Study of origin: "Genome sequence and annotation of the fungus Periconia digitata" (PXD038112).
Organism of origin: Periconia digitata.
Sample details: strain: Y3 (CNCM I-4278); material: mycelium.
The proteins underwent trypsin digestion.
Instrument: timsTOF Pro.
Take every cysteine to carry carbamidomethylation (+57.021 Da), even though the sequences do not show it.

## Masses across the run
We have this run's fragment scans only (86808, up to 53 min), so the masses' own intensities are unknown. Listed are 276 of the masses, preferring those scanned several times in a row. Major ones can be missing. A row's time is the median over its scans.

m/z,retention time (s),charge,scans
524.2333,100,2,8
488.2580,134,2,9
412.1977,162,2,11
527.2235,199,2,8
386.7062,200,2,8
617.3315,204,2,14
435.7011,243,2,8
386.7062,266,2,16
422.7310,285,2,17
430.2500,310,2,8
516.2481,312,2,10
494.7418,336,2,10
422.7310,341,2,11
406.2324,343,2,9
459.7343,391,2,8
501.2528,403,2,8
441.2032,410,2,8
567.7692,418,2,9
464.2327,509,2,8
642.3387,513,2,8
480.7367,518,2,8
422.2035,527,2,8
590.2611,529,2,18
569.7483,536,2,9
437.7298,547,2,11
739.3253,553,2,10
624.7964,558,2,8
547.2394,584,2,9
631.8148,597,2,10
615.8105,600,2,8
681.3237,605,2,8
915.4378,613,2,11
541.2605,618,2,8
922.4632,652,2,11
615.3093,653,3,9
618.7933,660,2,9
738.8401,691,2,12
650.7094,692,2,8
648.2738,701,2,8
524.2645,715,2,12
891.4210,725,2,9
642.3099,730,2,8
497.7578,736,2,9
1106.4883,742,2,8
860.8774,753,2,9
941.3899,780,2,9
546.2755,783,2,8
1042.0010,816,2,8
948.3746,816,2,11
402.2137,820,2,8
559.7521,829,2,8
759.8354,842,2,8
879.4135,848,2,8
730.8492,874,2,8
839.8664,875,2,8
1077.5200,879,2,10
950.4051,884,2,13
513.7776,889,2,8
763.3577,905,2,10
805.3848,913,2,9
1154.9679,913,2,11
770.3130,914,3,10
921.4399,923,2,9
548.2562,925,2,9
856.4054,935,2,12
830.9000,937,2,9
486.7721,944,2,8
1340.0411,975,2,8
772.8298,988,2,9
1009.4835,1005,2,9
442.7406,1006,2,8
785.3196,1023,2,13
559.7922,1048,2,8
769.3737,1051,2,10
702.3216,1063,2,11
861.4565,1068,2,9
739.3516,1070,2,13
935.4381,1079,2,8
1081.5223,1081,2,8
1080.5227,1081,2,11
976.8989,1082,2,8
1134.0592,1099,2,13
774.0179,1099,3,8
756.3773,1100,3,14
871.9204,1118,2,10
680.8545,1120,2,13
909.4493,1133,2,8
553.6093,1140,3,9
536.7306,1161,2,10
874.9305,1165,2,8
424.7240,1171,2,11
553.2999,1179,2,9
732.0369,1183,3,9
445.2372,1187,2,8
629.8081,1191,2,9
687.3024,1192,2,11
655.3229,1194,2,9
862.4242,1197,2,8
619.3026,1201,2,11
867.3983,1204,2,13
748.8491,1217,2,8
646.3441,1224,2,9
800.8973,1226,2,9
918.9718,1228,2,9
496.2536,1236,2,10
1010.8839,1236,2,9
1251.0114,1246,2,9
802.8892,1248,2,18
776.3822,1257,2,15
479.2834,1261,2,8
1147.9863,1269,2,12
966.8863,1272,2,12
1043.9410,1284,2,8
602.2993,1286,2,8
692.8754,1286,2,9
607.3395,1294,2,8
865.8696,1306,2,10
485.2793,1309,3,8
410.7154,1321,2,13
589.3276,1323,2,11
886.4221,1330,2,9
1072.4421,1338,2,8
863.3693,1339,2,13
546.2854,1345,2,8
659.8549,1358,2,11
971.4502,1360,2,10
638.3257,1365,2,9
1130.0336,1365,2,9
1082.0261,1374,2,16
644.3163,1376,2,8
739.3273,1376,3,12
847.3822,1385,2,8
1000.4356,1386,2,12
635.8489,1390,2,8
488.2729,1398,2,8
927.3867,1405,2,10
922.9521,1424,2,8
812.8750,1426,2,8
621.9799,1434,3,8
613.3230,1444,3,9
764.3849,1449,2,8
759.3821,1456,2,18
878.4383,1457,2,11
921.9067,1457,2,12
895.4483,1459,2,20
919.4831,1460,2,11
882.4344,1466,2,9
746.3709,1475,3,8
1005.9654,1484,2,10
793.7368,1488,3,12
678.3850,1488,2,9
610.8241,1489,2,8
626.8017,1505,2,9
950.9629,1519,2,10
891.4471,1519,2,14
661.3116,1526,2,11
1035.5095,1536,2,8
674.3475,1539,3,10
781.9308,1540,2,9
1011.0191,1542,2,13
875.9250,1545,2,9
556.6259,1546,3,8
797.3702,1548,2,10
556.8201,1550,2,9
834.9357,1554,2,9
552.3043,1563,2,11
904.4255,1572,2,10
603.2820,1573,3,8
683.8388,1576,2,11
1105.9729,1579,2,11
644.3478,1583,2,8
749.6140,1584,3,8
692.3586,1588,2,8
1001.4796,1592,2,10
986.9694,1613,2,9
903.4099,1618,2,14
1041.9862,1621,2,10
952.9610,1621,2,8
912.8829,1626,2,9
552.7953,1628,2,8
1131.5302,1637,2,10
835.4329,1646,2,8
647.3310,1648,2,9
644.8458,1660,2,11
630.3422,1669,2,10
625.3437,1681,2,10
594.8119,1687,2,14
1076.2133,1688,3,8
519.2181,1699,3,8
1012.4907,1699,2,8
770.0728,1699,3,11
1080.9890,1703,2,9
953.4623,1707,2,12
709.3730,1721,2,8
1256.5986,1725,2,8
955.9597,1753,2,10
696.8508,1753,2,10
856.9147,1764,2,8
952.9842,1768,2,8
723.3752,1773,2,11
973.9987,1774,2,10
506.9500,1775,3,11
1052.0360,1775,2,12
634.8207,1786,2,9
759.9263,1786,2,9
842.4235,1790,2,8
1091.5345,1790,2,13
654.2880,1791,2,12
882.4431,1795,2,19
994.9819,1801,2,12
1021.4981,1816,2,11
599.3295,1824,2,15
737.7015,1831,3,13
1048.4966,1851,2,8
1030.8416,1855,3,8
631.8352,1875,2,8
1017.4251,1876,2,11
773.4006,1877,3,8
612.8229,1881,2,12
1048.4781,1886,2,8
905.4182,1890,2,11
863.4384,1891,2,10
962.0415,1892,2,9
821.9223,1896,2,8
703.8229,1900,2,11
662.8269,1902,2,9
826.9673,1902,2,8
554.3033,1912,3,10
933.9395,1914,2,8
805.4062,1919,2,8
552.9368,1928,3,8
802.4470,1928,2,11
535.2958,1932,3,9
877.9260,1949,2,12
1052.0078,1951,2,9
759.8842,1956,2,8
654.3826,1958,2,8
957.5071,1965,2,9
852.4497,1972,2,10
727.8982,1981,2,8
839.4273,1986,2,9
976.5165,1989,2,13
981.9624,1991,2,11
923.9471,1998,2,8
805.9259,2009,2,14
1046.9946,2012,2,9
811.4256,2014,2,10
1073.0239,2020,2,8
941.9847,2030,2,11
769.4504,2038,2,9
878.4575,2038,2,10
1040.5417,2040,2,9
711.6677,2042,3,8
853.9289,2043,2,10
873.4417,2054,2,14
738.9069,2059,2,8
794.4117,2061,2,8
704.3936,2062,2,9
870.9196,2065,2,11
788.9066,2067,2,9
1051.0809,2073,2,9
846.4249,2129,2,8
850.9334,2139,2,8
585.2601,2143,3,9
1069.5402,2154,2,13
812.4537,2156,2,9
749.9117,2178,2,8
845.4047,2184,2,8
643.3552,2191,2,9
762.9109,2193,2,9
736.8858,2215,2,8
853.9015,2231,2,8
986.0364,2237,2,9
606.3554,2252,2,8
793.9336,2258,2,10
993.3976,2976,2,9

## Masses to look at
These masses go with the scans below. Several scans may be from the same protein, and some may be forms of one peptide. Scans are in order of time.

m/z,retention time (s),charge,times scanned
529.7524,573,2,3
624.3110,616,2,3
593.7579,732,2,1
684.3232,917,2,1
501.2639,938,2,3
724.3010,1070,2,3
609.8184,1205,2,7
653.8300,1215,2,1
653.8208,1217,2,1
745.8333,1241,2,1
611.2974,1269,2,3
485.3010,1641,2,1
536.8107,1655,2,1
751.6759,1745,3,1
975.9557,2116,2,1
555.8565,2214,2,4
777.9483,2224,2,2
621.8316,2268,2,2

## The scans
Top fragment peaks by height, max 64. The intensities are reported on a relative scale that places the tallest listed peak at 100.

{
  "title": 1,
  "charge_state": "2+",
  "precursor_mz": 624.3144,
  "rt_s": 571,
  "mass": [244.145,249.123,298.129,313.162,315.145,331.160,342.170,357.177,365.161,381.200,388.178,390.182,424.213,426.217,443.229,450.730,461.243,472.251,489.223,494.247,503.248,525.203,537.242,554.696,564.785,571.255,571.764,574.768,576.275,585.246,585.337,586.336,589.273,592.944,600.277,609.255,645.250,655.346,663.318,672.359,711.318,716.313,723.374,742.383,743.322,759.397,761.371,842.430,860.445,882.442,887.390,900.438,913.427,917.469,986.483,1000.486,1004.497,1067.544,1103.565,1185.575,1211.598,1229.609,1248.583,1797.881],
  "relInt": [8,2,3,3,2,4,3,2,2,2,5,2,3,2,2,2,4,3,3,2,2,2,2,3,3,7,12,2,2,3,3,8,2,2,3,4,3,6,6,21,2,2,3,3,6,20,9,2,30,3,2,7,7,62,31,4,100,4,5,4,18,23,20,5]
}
Explained peaks:
mz,ion
1004.50,y10
917.47,y9
986.48,y10-H2O
860.45,y8
672.36,y6
759.40,y7
900.44,y9-NH3
655.35,y6-NH3
388.18,b5
1103.57,y11
331.16,b4
472.25,y4
742.38,y7-NH3
489.22,b6
585.34,y5
494.25,y10-NH3++
450.73,y9-NH3++
842.43,y8-H2O
Leading candidate: SGVSGTSSINNPK [99%]
From: Uncharacterized protein (PDIGIT_LOCUS15512, A0A9W4XZE3)

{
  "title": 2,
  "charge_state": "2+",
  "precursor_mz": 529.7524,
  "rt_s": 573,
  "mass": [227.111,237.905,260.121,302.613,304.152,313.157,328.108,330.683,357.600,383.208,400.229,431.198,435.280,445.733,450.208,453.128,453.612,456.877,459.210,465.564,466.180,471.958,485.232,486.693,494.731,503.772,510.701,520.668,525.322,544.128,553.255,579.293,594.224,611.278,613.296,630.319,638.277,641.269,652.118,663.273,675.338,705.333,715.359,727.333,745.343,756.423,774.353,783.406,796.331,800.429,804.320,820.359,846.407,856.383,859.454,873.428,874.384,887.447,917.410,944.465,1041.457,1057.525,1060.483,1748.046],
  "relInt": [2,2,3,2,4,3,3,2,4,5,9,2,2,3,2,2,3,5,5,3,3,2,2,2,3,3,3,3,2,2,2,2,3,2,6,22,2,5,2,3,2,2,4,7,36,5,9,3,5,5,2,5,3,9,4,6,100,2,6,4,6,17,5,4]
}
Explained peaks:
mz,ion
874.38,y7
745.34,y6
630.32,y5
400.23,y3
856.38,y7-H2O
727.33,y6-H2O
613.30,y5-NH3
459.21,int IEDT
383.21,y3-NH3
641.27,b6-H2O
485.23,y8-H2O++
Leading candidate: AIEDTEPQR [99%]
From: Uncharacterized protein (PDIGIT_LOCUS15512, A0A9W4XZE3)

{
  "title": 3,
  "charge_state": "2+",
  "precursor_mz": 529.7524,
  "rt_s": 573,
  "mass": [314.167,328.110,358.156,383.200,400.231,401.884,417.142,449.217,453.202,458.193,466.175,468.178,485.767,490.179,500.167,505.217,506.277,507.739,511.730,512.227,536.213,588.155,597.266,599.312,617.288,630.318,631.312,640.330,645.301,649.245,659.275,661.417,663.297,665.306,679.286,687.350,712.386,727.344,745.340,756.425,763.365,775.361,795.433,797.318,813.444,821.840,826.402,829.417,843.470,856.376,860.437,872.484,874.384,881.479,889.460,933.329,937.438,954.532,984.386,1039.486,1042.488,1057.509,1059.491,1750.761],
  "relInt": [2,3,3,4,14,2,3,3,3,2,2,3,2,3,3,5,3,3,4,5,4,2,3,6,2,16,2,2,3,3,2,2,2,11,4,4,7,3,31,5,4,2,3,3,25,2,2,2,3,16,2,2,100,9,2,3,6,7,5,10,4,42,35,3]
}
Same precursor as scan 2 and at about the same time. Shared peaks include scan 2's y3, y5, y6 and y7.
Explained peaks:
mz,ion
874.38,y7
745.34,y6
856.38,y7-H2O
630.32,y5
400.23,y3
512.23,b5-H2O
383.20,y3-NH3
727.34,y6-H2O
358.16,int IED
314.17,b3
659.28,b6
Leading candidate: AIEDTEPQR [99%]
From: Uncharacterized protein (PDIGIT_LOCUS15512, A0A9W4XZE3)

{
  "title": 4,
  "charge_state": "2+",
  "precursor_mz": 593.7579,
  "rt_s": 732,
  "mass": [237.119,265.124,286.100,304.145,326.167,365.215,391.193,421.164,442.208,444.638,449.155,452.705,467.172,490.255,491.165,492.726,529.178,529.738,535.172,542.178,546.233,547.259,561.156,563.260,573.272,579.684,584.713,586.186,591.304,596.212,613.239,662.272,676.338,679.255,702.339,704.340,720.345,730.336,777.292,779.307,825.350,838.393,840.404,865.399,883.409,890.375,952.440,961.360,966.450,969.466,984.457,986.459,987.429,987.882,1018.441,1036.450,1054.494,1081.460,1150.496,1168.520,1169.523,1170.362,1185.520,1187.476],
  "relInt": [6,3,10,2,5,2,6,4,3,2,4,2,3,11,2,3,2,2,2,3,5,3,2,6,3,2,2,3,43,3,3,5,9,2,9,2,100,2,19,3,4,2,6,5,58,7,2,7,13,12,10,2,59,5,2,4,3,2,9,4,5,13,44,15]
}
Explained peaks:
mz,ion
720.35,y6
883.41,y7
591.30,y5
966.45,y8-H2O
490.26,y4
286.10,b3-H2O
984.46,y8
702.34,y6-H2O
391.19,y3
865.40,y7-H2O
449.16,b4-H2O
442.21,y7++
467.17,b4
492.73,y8++
596.21,b5
679.26,b6-H2O
Leading candidate: DSTYETVESR [99%]
From: Uncharacterized protein (PDIGIT_LOCUS15512, A0A9W4XZE3)

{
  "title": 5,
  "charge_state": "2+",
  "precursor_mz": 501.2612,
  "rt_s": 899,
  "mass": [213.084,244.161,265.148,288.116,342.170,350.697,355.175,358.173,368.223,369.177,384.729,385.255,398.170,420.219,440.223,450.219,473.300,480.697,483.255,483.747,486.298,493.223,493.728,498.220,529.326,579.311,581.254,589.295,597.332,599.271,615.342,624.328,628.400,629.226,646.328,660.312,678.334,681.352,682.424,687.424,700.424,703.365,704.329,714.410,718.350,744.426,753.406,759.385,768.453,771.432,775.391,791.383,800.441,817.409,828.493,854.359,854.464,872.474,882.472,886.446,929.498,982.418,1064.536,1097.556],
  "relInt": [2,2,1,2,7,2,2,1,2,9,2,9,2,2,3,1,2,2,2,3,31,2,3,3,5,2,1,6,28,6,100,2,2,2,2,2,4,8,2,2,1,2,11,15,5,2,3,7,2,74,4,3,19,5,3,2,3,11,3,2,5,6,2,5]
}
Explained peaks:
mz,ion
615.34,y5
771.43,y7
486.30,y4
597.33,y5-H2O
714.41,y6
872.47,y8
369.18,b4-H2O
385.26,y3
599.27,b6-H2O
498.22,b5-H2O
753.41,y7-H2O
854.46,y8-H2O
368.22,y3-NH3
213.08,b2-H2O
288.12,b3
Leading candidate: ETGVETPLR [99%]
From: Uncharacterized protein (PDIGIT_LOCUS15512, A0A9W4XZE3)

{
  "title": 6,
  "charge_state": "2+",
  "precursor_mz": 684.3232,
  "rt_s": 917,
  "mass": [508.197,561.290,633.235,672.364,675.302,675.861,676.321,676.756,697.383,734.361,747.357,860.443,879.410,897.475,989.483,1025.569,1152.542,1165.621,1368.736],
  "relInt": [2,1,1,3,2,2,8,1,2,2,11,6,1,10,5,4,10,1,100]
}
Explained peaks:
mz,ion
747.36,y7
1152.54,y10
676.32,y6
860.44,y8
989.48,y9
508.20,b4
561.29,y5
Leading candidate: SQYEIADSTPTR [99%]
From: Uncharacterized protein (PDIGIT_LOCUS15512, A0A9W4XZE3)

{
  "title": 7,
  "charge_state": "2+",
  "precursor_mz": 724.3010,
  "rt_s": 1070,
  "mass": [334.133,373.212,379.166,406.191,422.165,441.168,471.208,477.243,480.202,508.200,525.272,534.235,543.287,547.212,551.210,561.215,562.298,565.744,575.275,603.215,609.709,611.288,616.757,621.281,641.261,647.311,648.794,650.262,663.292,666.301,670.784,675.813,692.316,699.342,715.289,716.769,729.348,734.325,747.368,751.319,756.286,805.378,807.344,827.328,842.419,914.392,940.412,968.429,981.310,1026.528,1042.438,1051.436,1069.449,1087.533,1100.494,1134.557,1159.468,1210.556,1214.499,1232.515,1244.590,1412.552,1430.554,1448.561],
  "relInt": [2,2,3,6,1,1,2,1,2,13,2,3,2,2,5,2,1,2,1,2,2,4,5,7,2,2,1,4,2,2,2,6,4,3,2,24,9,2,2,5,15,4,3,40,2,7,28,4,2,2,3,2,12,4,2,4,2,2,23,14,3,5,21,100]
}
Against scan 6, the neutral mass is about 79.96 Da heavier. Recurring here: scan 6's b4. Shifted by that mass: that scan's y5 to 641.26, y6 to 756.29, y7 to 827.33, y8 to 940.41, y9 to 1069.45.
Explained peaks:
mz,ion
827.33,y7
940.41,y8
1214.50,y10-H2O
756.29,y6
1232.52,y10
508.20,b4
1069.45,y9
729.35,y7-H3PO4
621.28,b5
406.19,int YEI
616.76,y10++
1134.56,y10-H3PO4
692.32,b6
807.34,b7
379.17,b3
842.42,y8-H3PO4
715.29,precursor-H2O++
641.26,y5
543.29,y5-H3PO4
480.20,a4
1051.44,y9-H2O
373.21,y3
Leading candidate: SQYEIADST[Phospho]PTR [60%] or SQYEIADS[Phospho]TPTR [35%]
The doubt is over which residue is modified.
From: Uncharacterized protein (PDIGIT_LOCUS15512, A0A9W4XZE3)

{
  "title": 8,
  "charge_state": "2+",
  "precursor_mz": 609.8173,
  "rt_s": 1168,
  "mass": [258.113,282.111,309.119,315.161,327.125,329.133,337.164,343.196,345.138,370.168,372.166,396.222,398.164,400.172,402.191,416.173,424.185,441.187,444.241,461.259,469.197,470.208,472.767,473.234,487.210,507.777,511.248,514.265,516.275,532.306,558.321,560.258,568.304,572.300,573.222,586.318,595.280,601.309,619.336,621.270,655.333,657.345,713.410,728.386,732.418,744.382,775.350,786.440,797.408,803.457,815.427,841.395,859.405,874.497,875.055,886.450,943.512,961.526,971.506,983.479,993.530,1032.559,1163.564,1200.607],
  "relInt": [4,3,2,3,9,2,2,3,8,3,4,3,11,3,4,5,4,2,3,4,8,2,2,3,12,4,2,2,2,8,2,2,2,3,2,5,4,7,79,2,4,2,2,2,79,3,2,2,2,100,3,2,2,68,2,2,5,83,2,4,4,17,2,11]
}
Explained peaks:
mz,ion
803.46,y9
961.53,y11
619.34,y7
732.42,y8
874.50,y10
1032.56,y12
487.21,b6
398.16,b5-H2O
327.13,b4-H2O
345.14,b4
532.31,y6
469.20,b6-H2O
601.31,precursor-NH3++
416.17,b5
943.51,y11-H2O
507.78,y12-H2O++
983.48,b12-H2O
343.20,y4-NH3
444.24,y5-NH3
841.40,b10-H2O
786.44,y9-NH3
859.41,b10
Leading candidate: DAASAAISATAAAK [99%]
From: Uncharacterized protein (PDIGIT_LOCUS15512, A0A9W4XZE3)

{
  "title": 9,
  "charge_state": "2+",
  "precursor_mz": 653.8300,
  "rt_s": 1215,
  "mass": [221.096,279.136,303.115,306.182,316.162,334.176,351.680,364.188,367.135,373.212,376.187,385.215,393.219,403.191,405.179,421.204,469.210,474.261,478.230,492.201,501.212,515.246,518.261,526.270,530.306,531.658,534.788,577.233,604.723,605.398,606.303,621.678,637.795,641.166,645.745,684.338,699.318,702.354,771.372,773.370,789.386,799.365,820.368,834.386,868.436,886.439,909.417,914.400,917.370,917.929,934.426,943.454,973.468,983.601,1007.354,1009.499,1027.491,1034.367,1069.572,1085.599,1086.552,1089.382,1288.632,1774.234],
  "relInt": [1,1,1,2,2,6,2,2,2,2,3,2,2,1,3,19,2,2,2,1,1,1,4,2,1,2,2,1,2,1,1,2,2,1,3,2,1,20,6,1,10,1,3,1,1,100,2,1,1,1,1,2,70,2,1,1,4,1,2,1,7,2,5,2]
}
Explained peaks:
mz,ion
886.44,y8
973.47,y9
702.35,y6
421.20,b4
789.39,y7
1086.55,y10
334.18,b3
771.37,y7-H2O
518.26,b5
306.18,a3
351.68,y6++
478.23,y9-H2O++
373.21,y3
316.16,b3-H2O
474.26,y4
684.34,b7-H2O
868.44,y8-H2O
934.43,b9
403.19,b4-H2O
Leading candidate: GYISPSPMTPTR [90%]
From: Uncharacterized protein (PDIGIT_LOCUS15512, A0A9W4XZE3)

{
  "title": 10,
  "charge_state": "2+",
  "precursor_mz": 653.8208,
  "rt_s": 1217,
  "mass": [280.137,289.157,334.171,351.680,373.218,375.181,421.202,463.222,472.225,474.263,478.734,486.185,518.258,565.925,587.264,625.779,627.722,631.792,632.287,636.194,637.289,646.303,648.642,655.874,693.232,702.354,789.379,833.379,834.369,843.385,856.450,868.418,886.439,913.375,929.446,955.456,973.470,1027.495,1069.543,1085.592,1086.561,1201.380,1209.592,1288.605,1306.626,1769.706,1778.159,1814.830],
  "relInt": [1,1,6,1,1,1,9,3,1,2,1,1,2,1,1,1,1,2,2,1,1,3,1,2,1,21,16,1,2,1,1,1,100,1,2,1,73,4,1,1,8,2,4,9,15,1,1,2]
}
Same precursor as scan 9 and at about the same time. Shared peaks include that scan's b5, y3, y4, y6++, y7, y8, y9 and y10.
Explained peaks:
mz,ion
886.44,y8
973.47,y9
702.35,b7
789.38,y7
421.20,b4
1086.56,y10
334.17,b3
474.26,y4
518.26,b5
955.46,y9-H2O
1069.54,y10-NH3
868.42,y8-H2O
373.22,y3
351.68,y6++
478.73,y9-NH3++
833.38,b8
Leading candidate: GYISPSPMTPTR [99%]
From: Uncharacterized protein (PDIGIT_LOCUS15512, A0A9W4XZE3)

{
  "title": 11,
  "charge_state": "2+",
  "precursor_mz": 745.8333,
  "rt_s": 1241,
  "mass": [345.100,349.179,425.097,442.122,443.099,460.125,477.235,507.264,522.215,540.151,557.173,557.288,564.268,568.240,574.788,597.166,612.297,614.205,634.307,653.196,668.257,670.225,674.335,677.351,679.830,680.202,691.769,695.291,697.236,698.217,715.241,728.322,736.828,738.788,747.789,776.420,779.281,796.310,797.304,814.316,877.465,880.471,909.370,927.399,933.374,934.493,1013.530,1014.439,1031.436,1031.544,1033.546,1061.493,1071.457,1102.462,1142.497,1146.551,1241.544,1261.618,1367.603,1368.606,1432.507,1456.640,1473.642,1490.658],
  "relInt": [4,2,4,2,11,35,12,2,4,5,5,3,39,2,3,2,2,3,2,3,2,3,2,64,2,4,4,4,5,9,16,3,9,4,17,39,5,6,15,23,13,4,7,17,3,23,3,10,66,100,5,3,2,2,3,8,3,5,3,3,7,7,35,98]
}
Explained peaks:
mz,ion
1031.54,y11
1490.66,precursor
677.35,y7
776.42,y8
564.27,y6
460.13,b4
814.32,b8
934.49,y10
927.40,b9
715.24,b7
797.30,b8-NH3
877.47,y9
477.24,y5
443.10,b4-NH3
1014.44,b10
698.22,b7-NH3
736.83,precursor-H2O++
1146.55,y12
909.37,b9-H2O
796.31,b8-H2O
697.24,b7-H2O
557.17,b5
540.15,b5-NH3
345.10,b3
1013.53,y11-H2O
614.21,b6
1142.50,b12
1071.46,b11
349.18,y3
597.17,b6-NH3
442.12,b4-H2O
507.26,y11-H2O++
Leading candidate: DDNDPGTVLSGASSR [99%]
From: Uncharacterized protein (PDIGIT_LOCUS15512, A0A9W4XZE3)

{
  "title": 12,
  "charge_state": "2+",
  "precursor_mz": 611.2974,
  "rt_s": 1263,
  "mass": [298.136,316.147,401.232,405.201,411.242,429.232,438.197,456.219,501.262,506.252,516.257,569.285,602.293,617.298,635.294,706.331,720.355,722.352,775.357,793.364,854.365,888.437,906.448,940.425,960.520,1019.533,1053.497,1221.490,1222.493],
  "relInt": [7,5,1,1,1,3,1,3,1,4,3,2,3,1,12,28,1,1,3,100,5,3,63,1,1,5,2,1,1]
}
Explained peaks:
mz,ion
793.36,y7
906.45,y8
706.33,y6
635.29,y5
298.14,b3-H2O
316.15,b3
1019.53,y9
506.25,y4
888.44,y8-H2O
602.29,precursor-H2O++
429.23,b4
775.36,y7-H2O
516.26,b5
569.29,b6-H2O
405.20,y3
501.26,y9-H2O++
Leading candidate: DSILSAETETR [99%]
From: Uncharacterized protein (PDIGIT_LOCUS15512, A0A9W4XZE3)

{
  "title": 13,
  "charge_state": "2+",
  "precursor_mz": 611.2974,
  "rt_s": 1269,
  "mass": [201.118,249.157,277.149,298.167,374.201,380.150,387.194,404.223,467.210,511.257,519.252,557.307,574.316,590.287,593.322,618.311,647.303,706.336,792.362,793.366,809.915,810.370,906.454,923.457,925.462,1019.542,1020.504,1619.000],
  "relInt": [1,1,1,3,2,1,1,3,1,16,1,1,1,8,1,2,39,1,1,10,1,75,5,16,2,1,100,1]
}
The same precursor as scan 12 and at about the same time. Recurring here: that scan's y6, y7, y8 and y9.
Explained peaks:
mz,ion
793.37,y7
906.45,y8
1019.54,y9
387.19,y3-H2O
706.34,y6
Leading candidate: DSILSAETETR [90%]
From: Uncharacterized protein (PDIGIT_LOCUS15512, A0A9W4XZE3)

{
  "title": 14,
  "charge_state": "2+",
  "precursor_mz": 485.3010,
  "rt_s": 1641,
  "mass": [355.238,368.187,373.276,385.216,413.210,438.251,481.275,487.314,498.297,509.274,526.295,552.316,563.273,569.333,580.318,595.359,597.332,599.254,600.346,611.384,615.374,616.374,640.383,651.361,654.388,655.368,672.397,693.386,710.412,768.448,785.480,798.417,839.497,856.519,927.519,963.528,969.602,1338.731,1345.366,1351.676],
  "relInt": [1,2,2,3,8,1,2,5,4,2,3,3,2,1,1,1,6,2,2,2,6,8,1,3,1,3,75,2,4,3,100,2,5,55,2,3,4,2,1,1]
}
Explained peaks:
mz,ion
785.48,y7
672.40,y6
856.52,y8
413.21,int LGQN
597.33,b6
615.37,y5
487.31,y4
839.50,y8-NH3
969.60,precursor
710.41,b7
768.45,y7-NH3
655.37,y6-NH3
373.28,y3
693.39,b7-NH3
355.24,b4
569.33,a6
Leading candidate: LALGQNILK [99%]
From: Uncharacterized protein (PDIGIT_LOCUS15512, A0A9W4XZE3)

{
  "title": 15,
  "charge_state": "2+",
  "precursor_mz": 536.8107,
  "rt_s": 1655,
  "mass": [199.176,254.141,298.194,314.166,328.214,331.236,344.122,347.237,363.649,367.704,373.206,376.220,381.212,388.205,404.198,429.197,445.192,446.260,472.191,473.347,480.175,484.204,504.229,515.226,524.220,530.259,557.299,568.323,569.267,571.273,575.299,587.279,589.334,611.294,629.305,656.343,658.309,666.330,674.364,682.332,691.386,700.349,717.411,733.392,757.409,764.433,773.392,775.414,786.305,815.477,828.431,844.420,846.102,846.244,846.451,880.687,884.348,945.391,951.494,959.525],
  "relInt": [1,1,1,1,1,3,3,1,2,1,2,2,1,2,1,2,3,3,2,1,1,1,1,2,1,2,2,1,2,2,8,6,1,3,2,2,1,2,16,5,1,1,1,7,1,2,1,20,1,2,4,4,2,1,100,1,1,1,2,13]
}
Explained peaks:
mz,ion
846.45,y8
775.41,y7
674.36,y6
959.53,y9
575.30,y5
828.43,y8-H2O
446.26,y4
331.24,y3
445.19,int TVED
557.30,y5-H2O
429.20,int EDAI
388.21,y7++
757.41,y7-H2O
199.18,a2
Leading candidate: LLATVEDAIK [99%]
From: Uncharacterized protein (PDIGIT_LOCUS15512, A0A9W4XZE3)

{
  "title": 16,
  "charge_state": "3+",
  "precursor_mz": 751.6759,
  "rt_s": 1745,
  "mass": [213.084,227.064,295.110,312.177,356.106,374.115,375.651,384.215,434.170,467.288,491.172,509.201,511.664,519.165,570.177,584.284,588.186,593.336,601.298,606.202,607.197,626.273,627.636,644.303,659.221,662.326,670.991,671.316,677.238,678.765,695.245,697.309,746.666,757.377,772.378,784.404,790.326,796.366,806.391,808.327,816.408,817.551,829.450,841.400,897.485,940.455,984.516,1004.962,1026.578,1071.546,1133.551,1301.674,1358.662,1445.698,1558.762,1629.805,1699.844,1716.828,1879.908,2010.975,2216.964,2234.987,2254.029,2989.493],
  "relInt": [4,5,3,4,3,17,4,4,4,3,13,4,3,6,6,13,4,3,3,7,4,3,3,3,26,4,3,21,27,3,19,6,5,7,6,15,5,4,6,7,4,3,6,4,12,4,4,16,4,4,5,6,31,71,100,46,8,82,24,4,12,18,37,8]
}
Explained peaks:
mz,ion
1558.76,y15
1716.83,y17
1445.70,y14
1629.81,y16
1358.66,y13
677.24,b6-H2O
1879.91,y18
671.32,y6
695.25,b6
374.12,b3
1004.96,y19++
784.40,y7
584.28,y5
897.49,y8
1699.84,y17-NH3
808.33,b7
606.20,b5-H2O
519.17,b4-H2O
806.39,y16-H2O++
790.33,b7-H2O
227.06,b2-H2O
1071.55,y10
312.18,y2
984.52,y9
940.46,y18++
356.11,b3-H2O
Leading candidate: EDEYSAISGTESSLLSSNAHR [99%]
From: Uncharacterized protein (PDIGIT_LOCUS15512, A0A9W4XZE3)

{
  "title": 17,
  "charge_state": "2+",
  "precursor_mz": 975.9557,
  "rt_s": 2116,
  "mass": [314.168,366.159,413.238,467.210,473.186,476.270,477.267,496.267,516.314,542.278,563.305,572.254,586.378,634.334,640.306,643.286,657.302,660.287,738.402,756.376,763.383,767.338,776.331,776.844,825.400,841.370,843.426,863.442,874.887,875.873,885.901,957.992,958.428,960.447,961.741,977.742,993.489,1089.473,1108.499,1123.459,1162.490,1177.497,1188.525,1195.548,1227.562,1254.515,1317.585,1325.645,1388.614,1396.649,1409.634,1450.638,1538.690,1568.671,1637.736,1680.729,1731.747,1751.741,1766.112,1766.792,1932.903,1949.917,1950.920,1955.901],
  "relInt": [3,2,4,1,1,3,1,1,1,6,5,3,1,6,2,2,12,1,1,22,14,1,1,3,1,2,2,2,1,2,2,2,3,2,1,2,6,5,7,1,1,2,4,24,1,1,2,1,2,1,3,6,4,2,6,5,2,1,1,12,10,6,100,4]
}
Explained peaks:
mz,ion
1950.92,precursor
1195.55,y11
756.38,b7
763.38,y7
657.30,b6
1766.79,y16
1108.50,y10
1637.74,y15
993.49,y9
542.28,b5
634.33,y6
1089.47,b10
563.31,y5
1538.69,y14
413.24,b4
1188.53,b11
314.17,b3
1409.63,y13
958.43,b9
476.27,y4
1388.61,b13
843.43,b8
1317.59,b12
825.40,b8-H2O
473.19,int EVED
874.89,y16-H2O++
Leading candidate: AIEVEDVSDMVEASDTLK [99%]
From: Uncharacterized protein (PDIGIT_LOCUS15512, A0A9W4XZE3)

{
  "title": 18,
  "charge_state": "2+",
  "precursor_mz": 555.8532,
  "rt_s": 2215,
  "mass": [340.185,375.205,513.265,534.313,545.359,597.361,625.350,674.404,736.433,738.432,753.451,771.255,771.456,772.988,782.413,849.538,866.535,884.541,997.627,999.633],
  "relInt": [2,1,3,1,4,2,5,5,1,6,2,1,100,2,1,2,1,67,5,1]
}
Explained peaks:
mz,ion
771.46,y7
884.54,y8
674.40,y6
997.63,y9
625.35,int PELTAL
545.36,y5
340.19,int LPE
753.45,y7-H2O
866.54,y8-H2O
Leading candidate: LILPELTALK [99%]
From: Uncharacterized protein (PDIGIT_LOCUS15512, A0A9W4XZE3)

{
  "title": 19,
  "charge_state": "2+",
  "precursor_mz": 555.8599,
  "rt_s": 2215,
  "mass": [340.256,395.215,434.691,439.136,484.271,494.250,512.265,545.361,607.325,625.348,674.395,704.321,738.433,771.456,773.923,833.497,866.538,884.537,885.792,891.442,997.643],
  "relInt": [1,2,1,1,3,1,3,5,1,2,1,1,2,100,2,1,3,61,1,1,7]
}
The same precursor as scan 18 and at about the same time. The peaks in common include scan 18's y5, y6, y7 and y8.
Explained peaks:
mz,ion
771.46,y7
884.54,y8
545.36,y5
512.27,int PELTA
625.35,int PELTAL
340.26,b3
833.50,b8-H2O
674.40,y6
Leading candidate: LILPELTALK [99%]
From: Uncharacterized protein (PDIGIT_LOCUS15512, A0A9W4XZE3)

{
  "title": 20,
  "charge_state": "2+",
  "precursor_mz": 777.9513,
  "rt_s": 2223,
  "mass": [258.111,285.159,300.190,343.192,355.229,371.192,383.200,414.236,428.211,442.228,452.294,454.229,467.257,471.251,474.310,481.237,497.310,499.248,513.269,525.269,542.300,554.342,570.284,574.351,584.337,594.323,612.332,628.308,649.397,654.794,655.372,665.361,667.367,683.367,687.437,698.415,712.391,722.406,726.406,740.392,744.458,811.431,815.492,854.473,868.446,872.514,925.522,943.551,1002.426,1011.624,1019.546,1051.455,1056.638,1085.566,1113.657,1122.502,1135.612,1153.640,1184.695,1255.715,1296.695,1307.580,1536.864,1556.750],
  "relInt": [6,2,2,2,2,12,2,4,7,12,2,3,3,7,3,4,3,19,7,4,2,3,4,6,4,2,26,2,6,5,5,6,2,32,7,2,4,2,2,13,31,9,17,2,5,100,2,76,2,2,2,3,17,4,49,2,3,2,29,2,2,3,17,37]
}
Explained peaks:
mz,ion
872.51,y10
943.55,y11
1113.66,y13
683.37,b8
744.46,y8
1184.70,y14
612.33,b7
499.25,b6
1056.64,y12
815.49,y9
740.39,b9
371.19,b4
442.23,b5
811.43,b10
687.44,y7
471.25,a6
574.35,y6
258.11,b3
665.36,b8-H2O
649.40,y15++
655.37,a8
868.45,b11
712.39,a9
414.24,a5
584.34,y14-NH3++
481.24,b6-H2O
1135.61,b14-H2O
594.32,b7-H2O
Leading candidate: DAALAGLAGAGLTAAALK [90%]
From: Uncharacterized protein (PDIGIT_LOCUS15512, A0A9W4XZE3)

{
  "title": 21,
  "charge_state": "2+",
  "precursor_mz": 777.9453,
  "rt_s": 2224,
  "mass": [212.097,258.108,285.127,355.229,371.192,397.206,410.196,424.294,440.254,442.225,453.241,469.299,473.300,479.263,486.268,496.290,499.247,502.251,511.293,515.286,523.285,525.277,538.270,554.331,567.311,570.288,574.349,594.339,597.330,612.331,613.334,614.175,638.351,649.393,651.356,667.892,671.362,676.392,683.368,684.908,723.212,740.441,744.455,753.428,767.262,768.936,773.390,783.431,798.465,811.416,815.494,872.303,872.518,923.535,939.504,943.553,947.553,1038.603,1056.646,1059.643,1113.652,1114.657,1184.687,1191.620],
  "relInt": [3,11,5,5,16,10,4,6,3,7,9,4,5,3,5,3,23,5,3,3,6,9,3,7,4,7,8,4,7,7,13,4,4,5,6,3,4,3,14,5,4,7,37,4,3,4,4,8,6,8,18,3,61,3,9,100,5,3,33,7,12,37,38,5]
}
The same precursor as scan 20 and at about the same time. The peaks in common include scan 20's y8, y9, y10, y11, y12, y13, y14 and y15++.
Explained peaks:
mz,ion
943.55,y11
872.52,y10
1184.69,y14
744.46,y8
1056.65,y12
499.25,b6
815.49,y9
371.19,b4
683.37,b8
1113.65,y13
258.11,b3
811.42,b10
783.43,a10
574.35,y6
442.23,b5
612.33,b7
798.47,y9-NH3
355.23,int LAGL
649.39,y15++
473.30,y5
684.91,y16++
768.94,precursor-H2O++
676.39,y16-NH3++
1038.60,y12-H2O
Leading candidate: DAALAGLAGAGLTAAALK [99%]
From: Uncharacterized protein (PDIGIT_LOCUS15512, A0A9W4XZE3)

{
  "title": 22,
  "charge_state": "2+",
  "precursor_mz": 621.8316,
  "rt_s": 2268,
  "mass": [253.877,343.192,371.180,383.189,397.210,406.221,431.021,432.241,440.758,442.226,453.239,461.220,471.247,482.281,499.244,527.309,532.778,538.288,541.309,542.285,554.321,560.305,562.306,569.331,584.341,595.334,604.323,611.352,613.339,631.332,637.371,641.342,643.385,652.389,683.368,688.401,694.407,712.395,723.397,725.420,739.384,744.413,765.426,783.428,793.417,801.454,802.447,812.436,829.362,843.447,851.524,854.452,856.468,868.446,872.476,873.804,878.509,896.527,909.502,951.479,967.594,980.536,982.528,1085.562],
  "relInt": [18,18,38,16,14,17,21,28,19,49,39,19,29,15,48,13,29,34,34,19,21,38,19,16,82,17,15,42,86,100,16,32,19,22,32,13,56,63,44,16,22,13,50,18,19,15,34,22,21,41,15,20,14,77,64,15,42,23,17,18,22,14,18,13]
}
Relative to scan 21, this peptide measures about 312.23 Da lighter. Recurring here: scan 21's b5, b6 and b8. Shifted by that mass: scan 21's y11 to 631.33 (y8 here), y12 to 744.41 (y9 here), y14 to 872.48 (y11 here).
Explained peaks:
mz,ion
631.33,y8
613.34,y8-H2O
868.45,b11
872.48,y11
442.23,b5
499.24,b6
560.31,y7
683.37,b8
432.24,y5
854.45,y11-H2O
793.42,b10-H2O
542.29,y7-H2O
783.43,y10-H2O
343.19,int AGLT
801.45,y10
744.41,y9
Leading candidate: DAALAGLAGAGLTAA [99%]
From: Uncharacterized protein (PDIGIT_LOCUS15512, A0A9W4XZE3)

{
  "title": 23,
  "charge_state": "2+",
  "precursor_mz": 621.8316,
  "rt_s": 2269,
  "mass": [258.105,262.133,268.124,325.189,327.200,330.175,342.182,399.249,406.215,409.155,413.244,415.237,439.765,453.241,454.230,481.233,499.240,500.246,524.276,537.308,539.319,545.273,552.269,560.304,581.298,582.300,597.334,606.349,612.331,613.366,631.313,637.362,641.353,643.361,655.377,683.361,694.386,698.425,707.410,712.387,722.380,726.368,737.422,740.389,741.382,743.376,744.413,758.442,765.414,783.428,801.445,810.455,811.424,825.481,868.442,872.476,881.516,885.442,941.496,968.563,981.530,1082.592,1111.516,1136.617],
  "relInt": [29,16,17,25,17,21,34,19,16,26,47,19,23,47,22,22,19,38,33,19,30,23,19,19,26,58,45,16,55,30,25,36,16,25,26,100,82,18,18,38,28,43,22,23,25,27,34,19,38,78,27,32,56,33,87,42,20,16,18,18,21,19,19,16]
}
The same precursor as scan 22 and at about the same time. Recurring here: scan 22's b6, b8, b11, y7, y9, y10 and y11.
Explained peaks:
mz,ion
683.36,b8
868.44,b11
783.43,y10-H2O
811.42,b10
612.33,b7
872.48,y11
744.41,y9
258.11,b3
722.38,b9-H2O
801.45,y10
655.38,a8
740.39,b9
481.23,b6-H2O
981.53,b12
560.30,y7
499.24,b6
1082.59,b13
327.20,int AALA
262.13,y3
Leading candidate: DAALAGLAGAGLTAA [99%]
From: Uncharacterized protein (PDIGIT_LOCUS15512, A0A9W4XZE3)

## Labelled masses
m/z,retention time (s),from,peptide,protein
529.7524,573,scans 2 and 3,AIEDTEPQR,Uncharacterized protein (A0A9W4XZE3)
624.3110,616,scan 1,SGVSGTSSINNPK,Uncharacterized protein (A0A9W4XZE3)
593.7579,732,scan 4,DSTYETVESR,Uncharacterized protein (A0A9W4XZE3)
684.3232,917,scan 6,SQYEIADSTPTR,Uncharacterized protein (A0A9W4XZE3)
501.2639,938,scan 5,ETGVETPLR,Uncharacterized protein (A0A9W4XZE3)
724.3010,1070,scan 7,SQYEIADST[Phospho]PTR (site uncertain),Uncharacterized protein (A0A9W4XZE3)
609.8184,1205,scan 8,DAASAAISATAAAK,Uncharacterized protein (A0A9W4XZE3)
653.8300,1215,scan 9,GYISPSPMTPTR,Uncharacterized protein (A0A9W4XZE3)
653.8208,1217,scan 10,GYISPSPMTPTR,Uncharacterized protein (A0A9W4XZE3)
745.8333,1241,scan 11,DDNDPGTVLSGASSR,Uncharacterized protein (A0A9W4XZE3)
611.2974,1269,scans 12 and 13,DSILSAETETR,Uncharacterized protein (A0A9W4XZE3)
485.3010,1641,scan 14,LALGQNILK,Uncharacterized protein (A0A9W4XZE3)
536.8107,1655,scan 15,LLATVEDAIK,Uncharacterized protein (A0A9W4XZE3)
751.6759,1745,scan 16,EDEYSAISGTESSLLSSNAHR,Uncharacterized protein (A0A9W4XZE3)
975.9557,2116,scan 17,AIEVEDVSDMVEASDTLK,Uncharacterized protein (A0A9W4XZE3)
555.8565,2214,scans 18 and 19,LILPELTALK,Uncharacterized protein (A0A9W4XZE3)
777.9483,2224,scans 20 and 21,DAALAGLAGAGLTAAALK,Uncharacterized protein (A0A9W4XZE3)
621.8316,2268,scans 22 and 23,DAALAGLAGAGLTAA,Uncharacterized protein (A0A9W4XZE3)

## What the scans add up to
- Scans 1, 2, 3, 4, 5, 6, 7, 8, 9, 10, 11, 12, 13, 14, 15, 16, 17, 18, 19, 20, 21, 22 and 23: 16 peptides of Uncharacterized protein (PDIGIT_LOCUS15512, A0A9W4XZE3). These scans cover residues 213-230, 285-305, 315-337, 339-348, 366-375, 407-421, 458-475, 539-549, 559-567, 572-583, 625-638, 641-661 and 799-807 of its 1682 residues.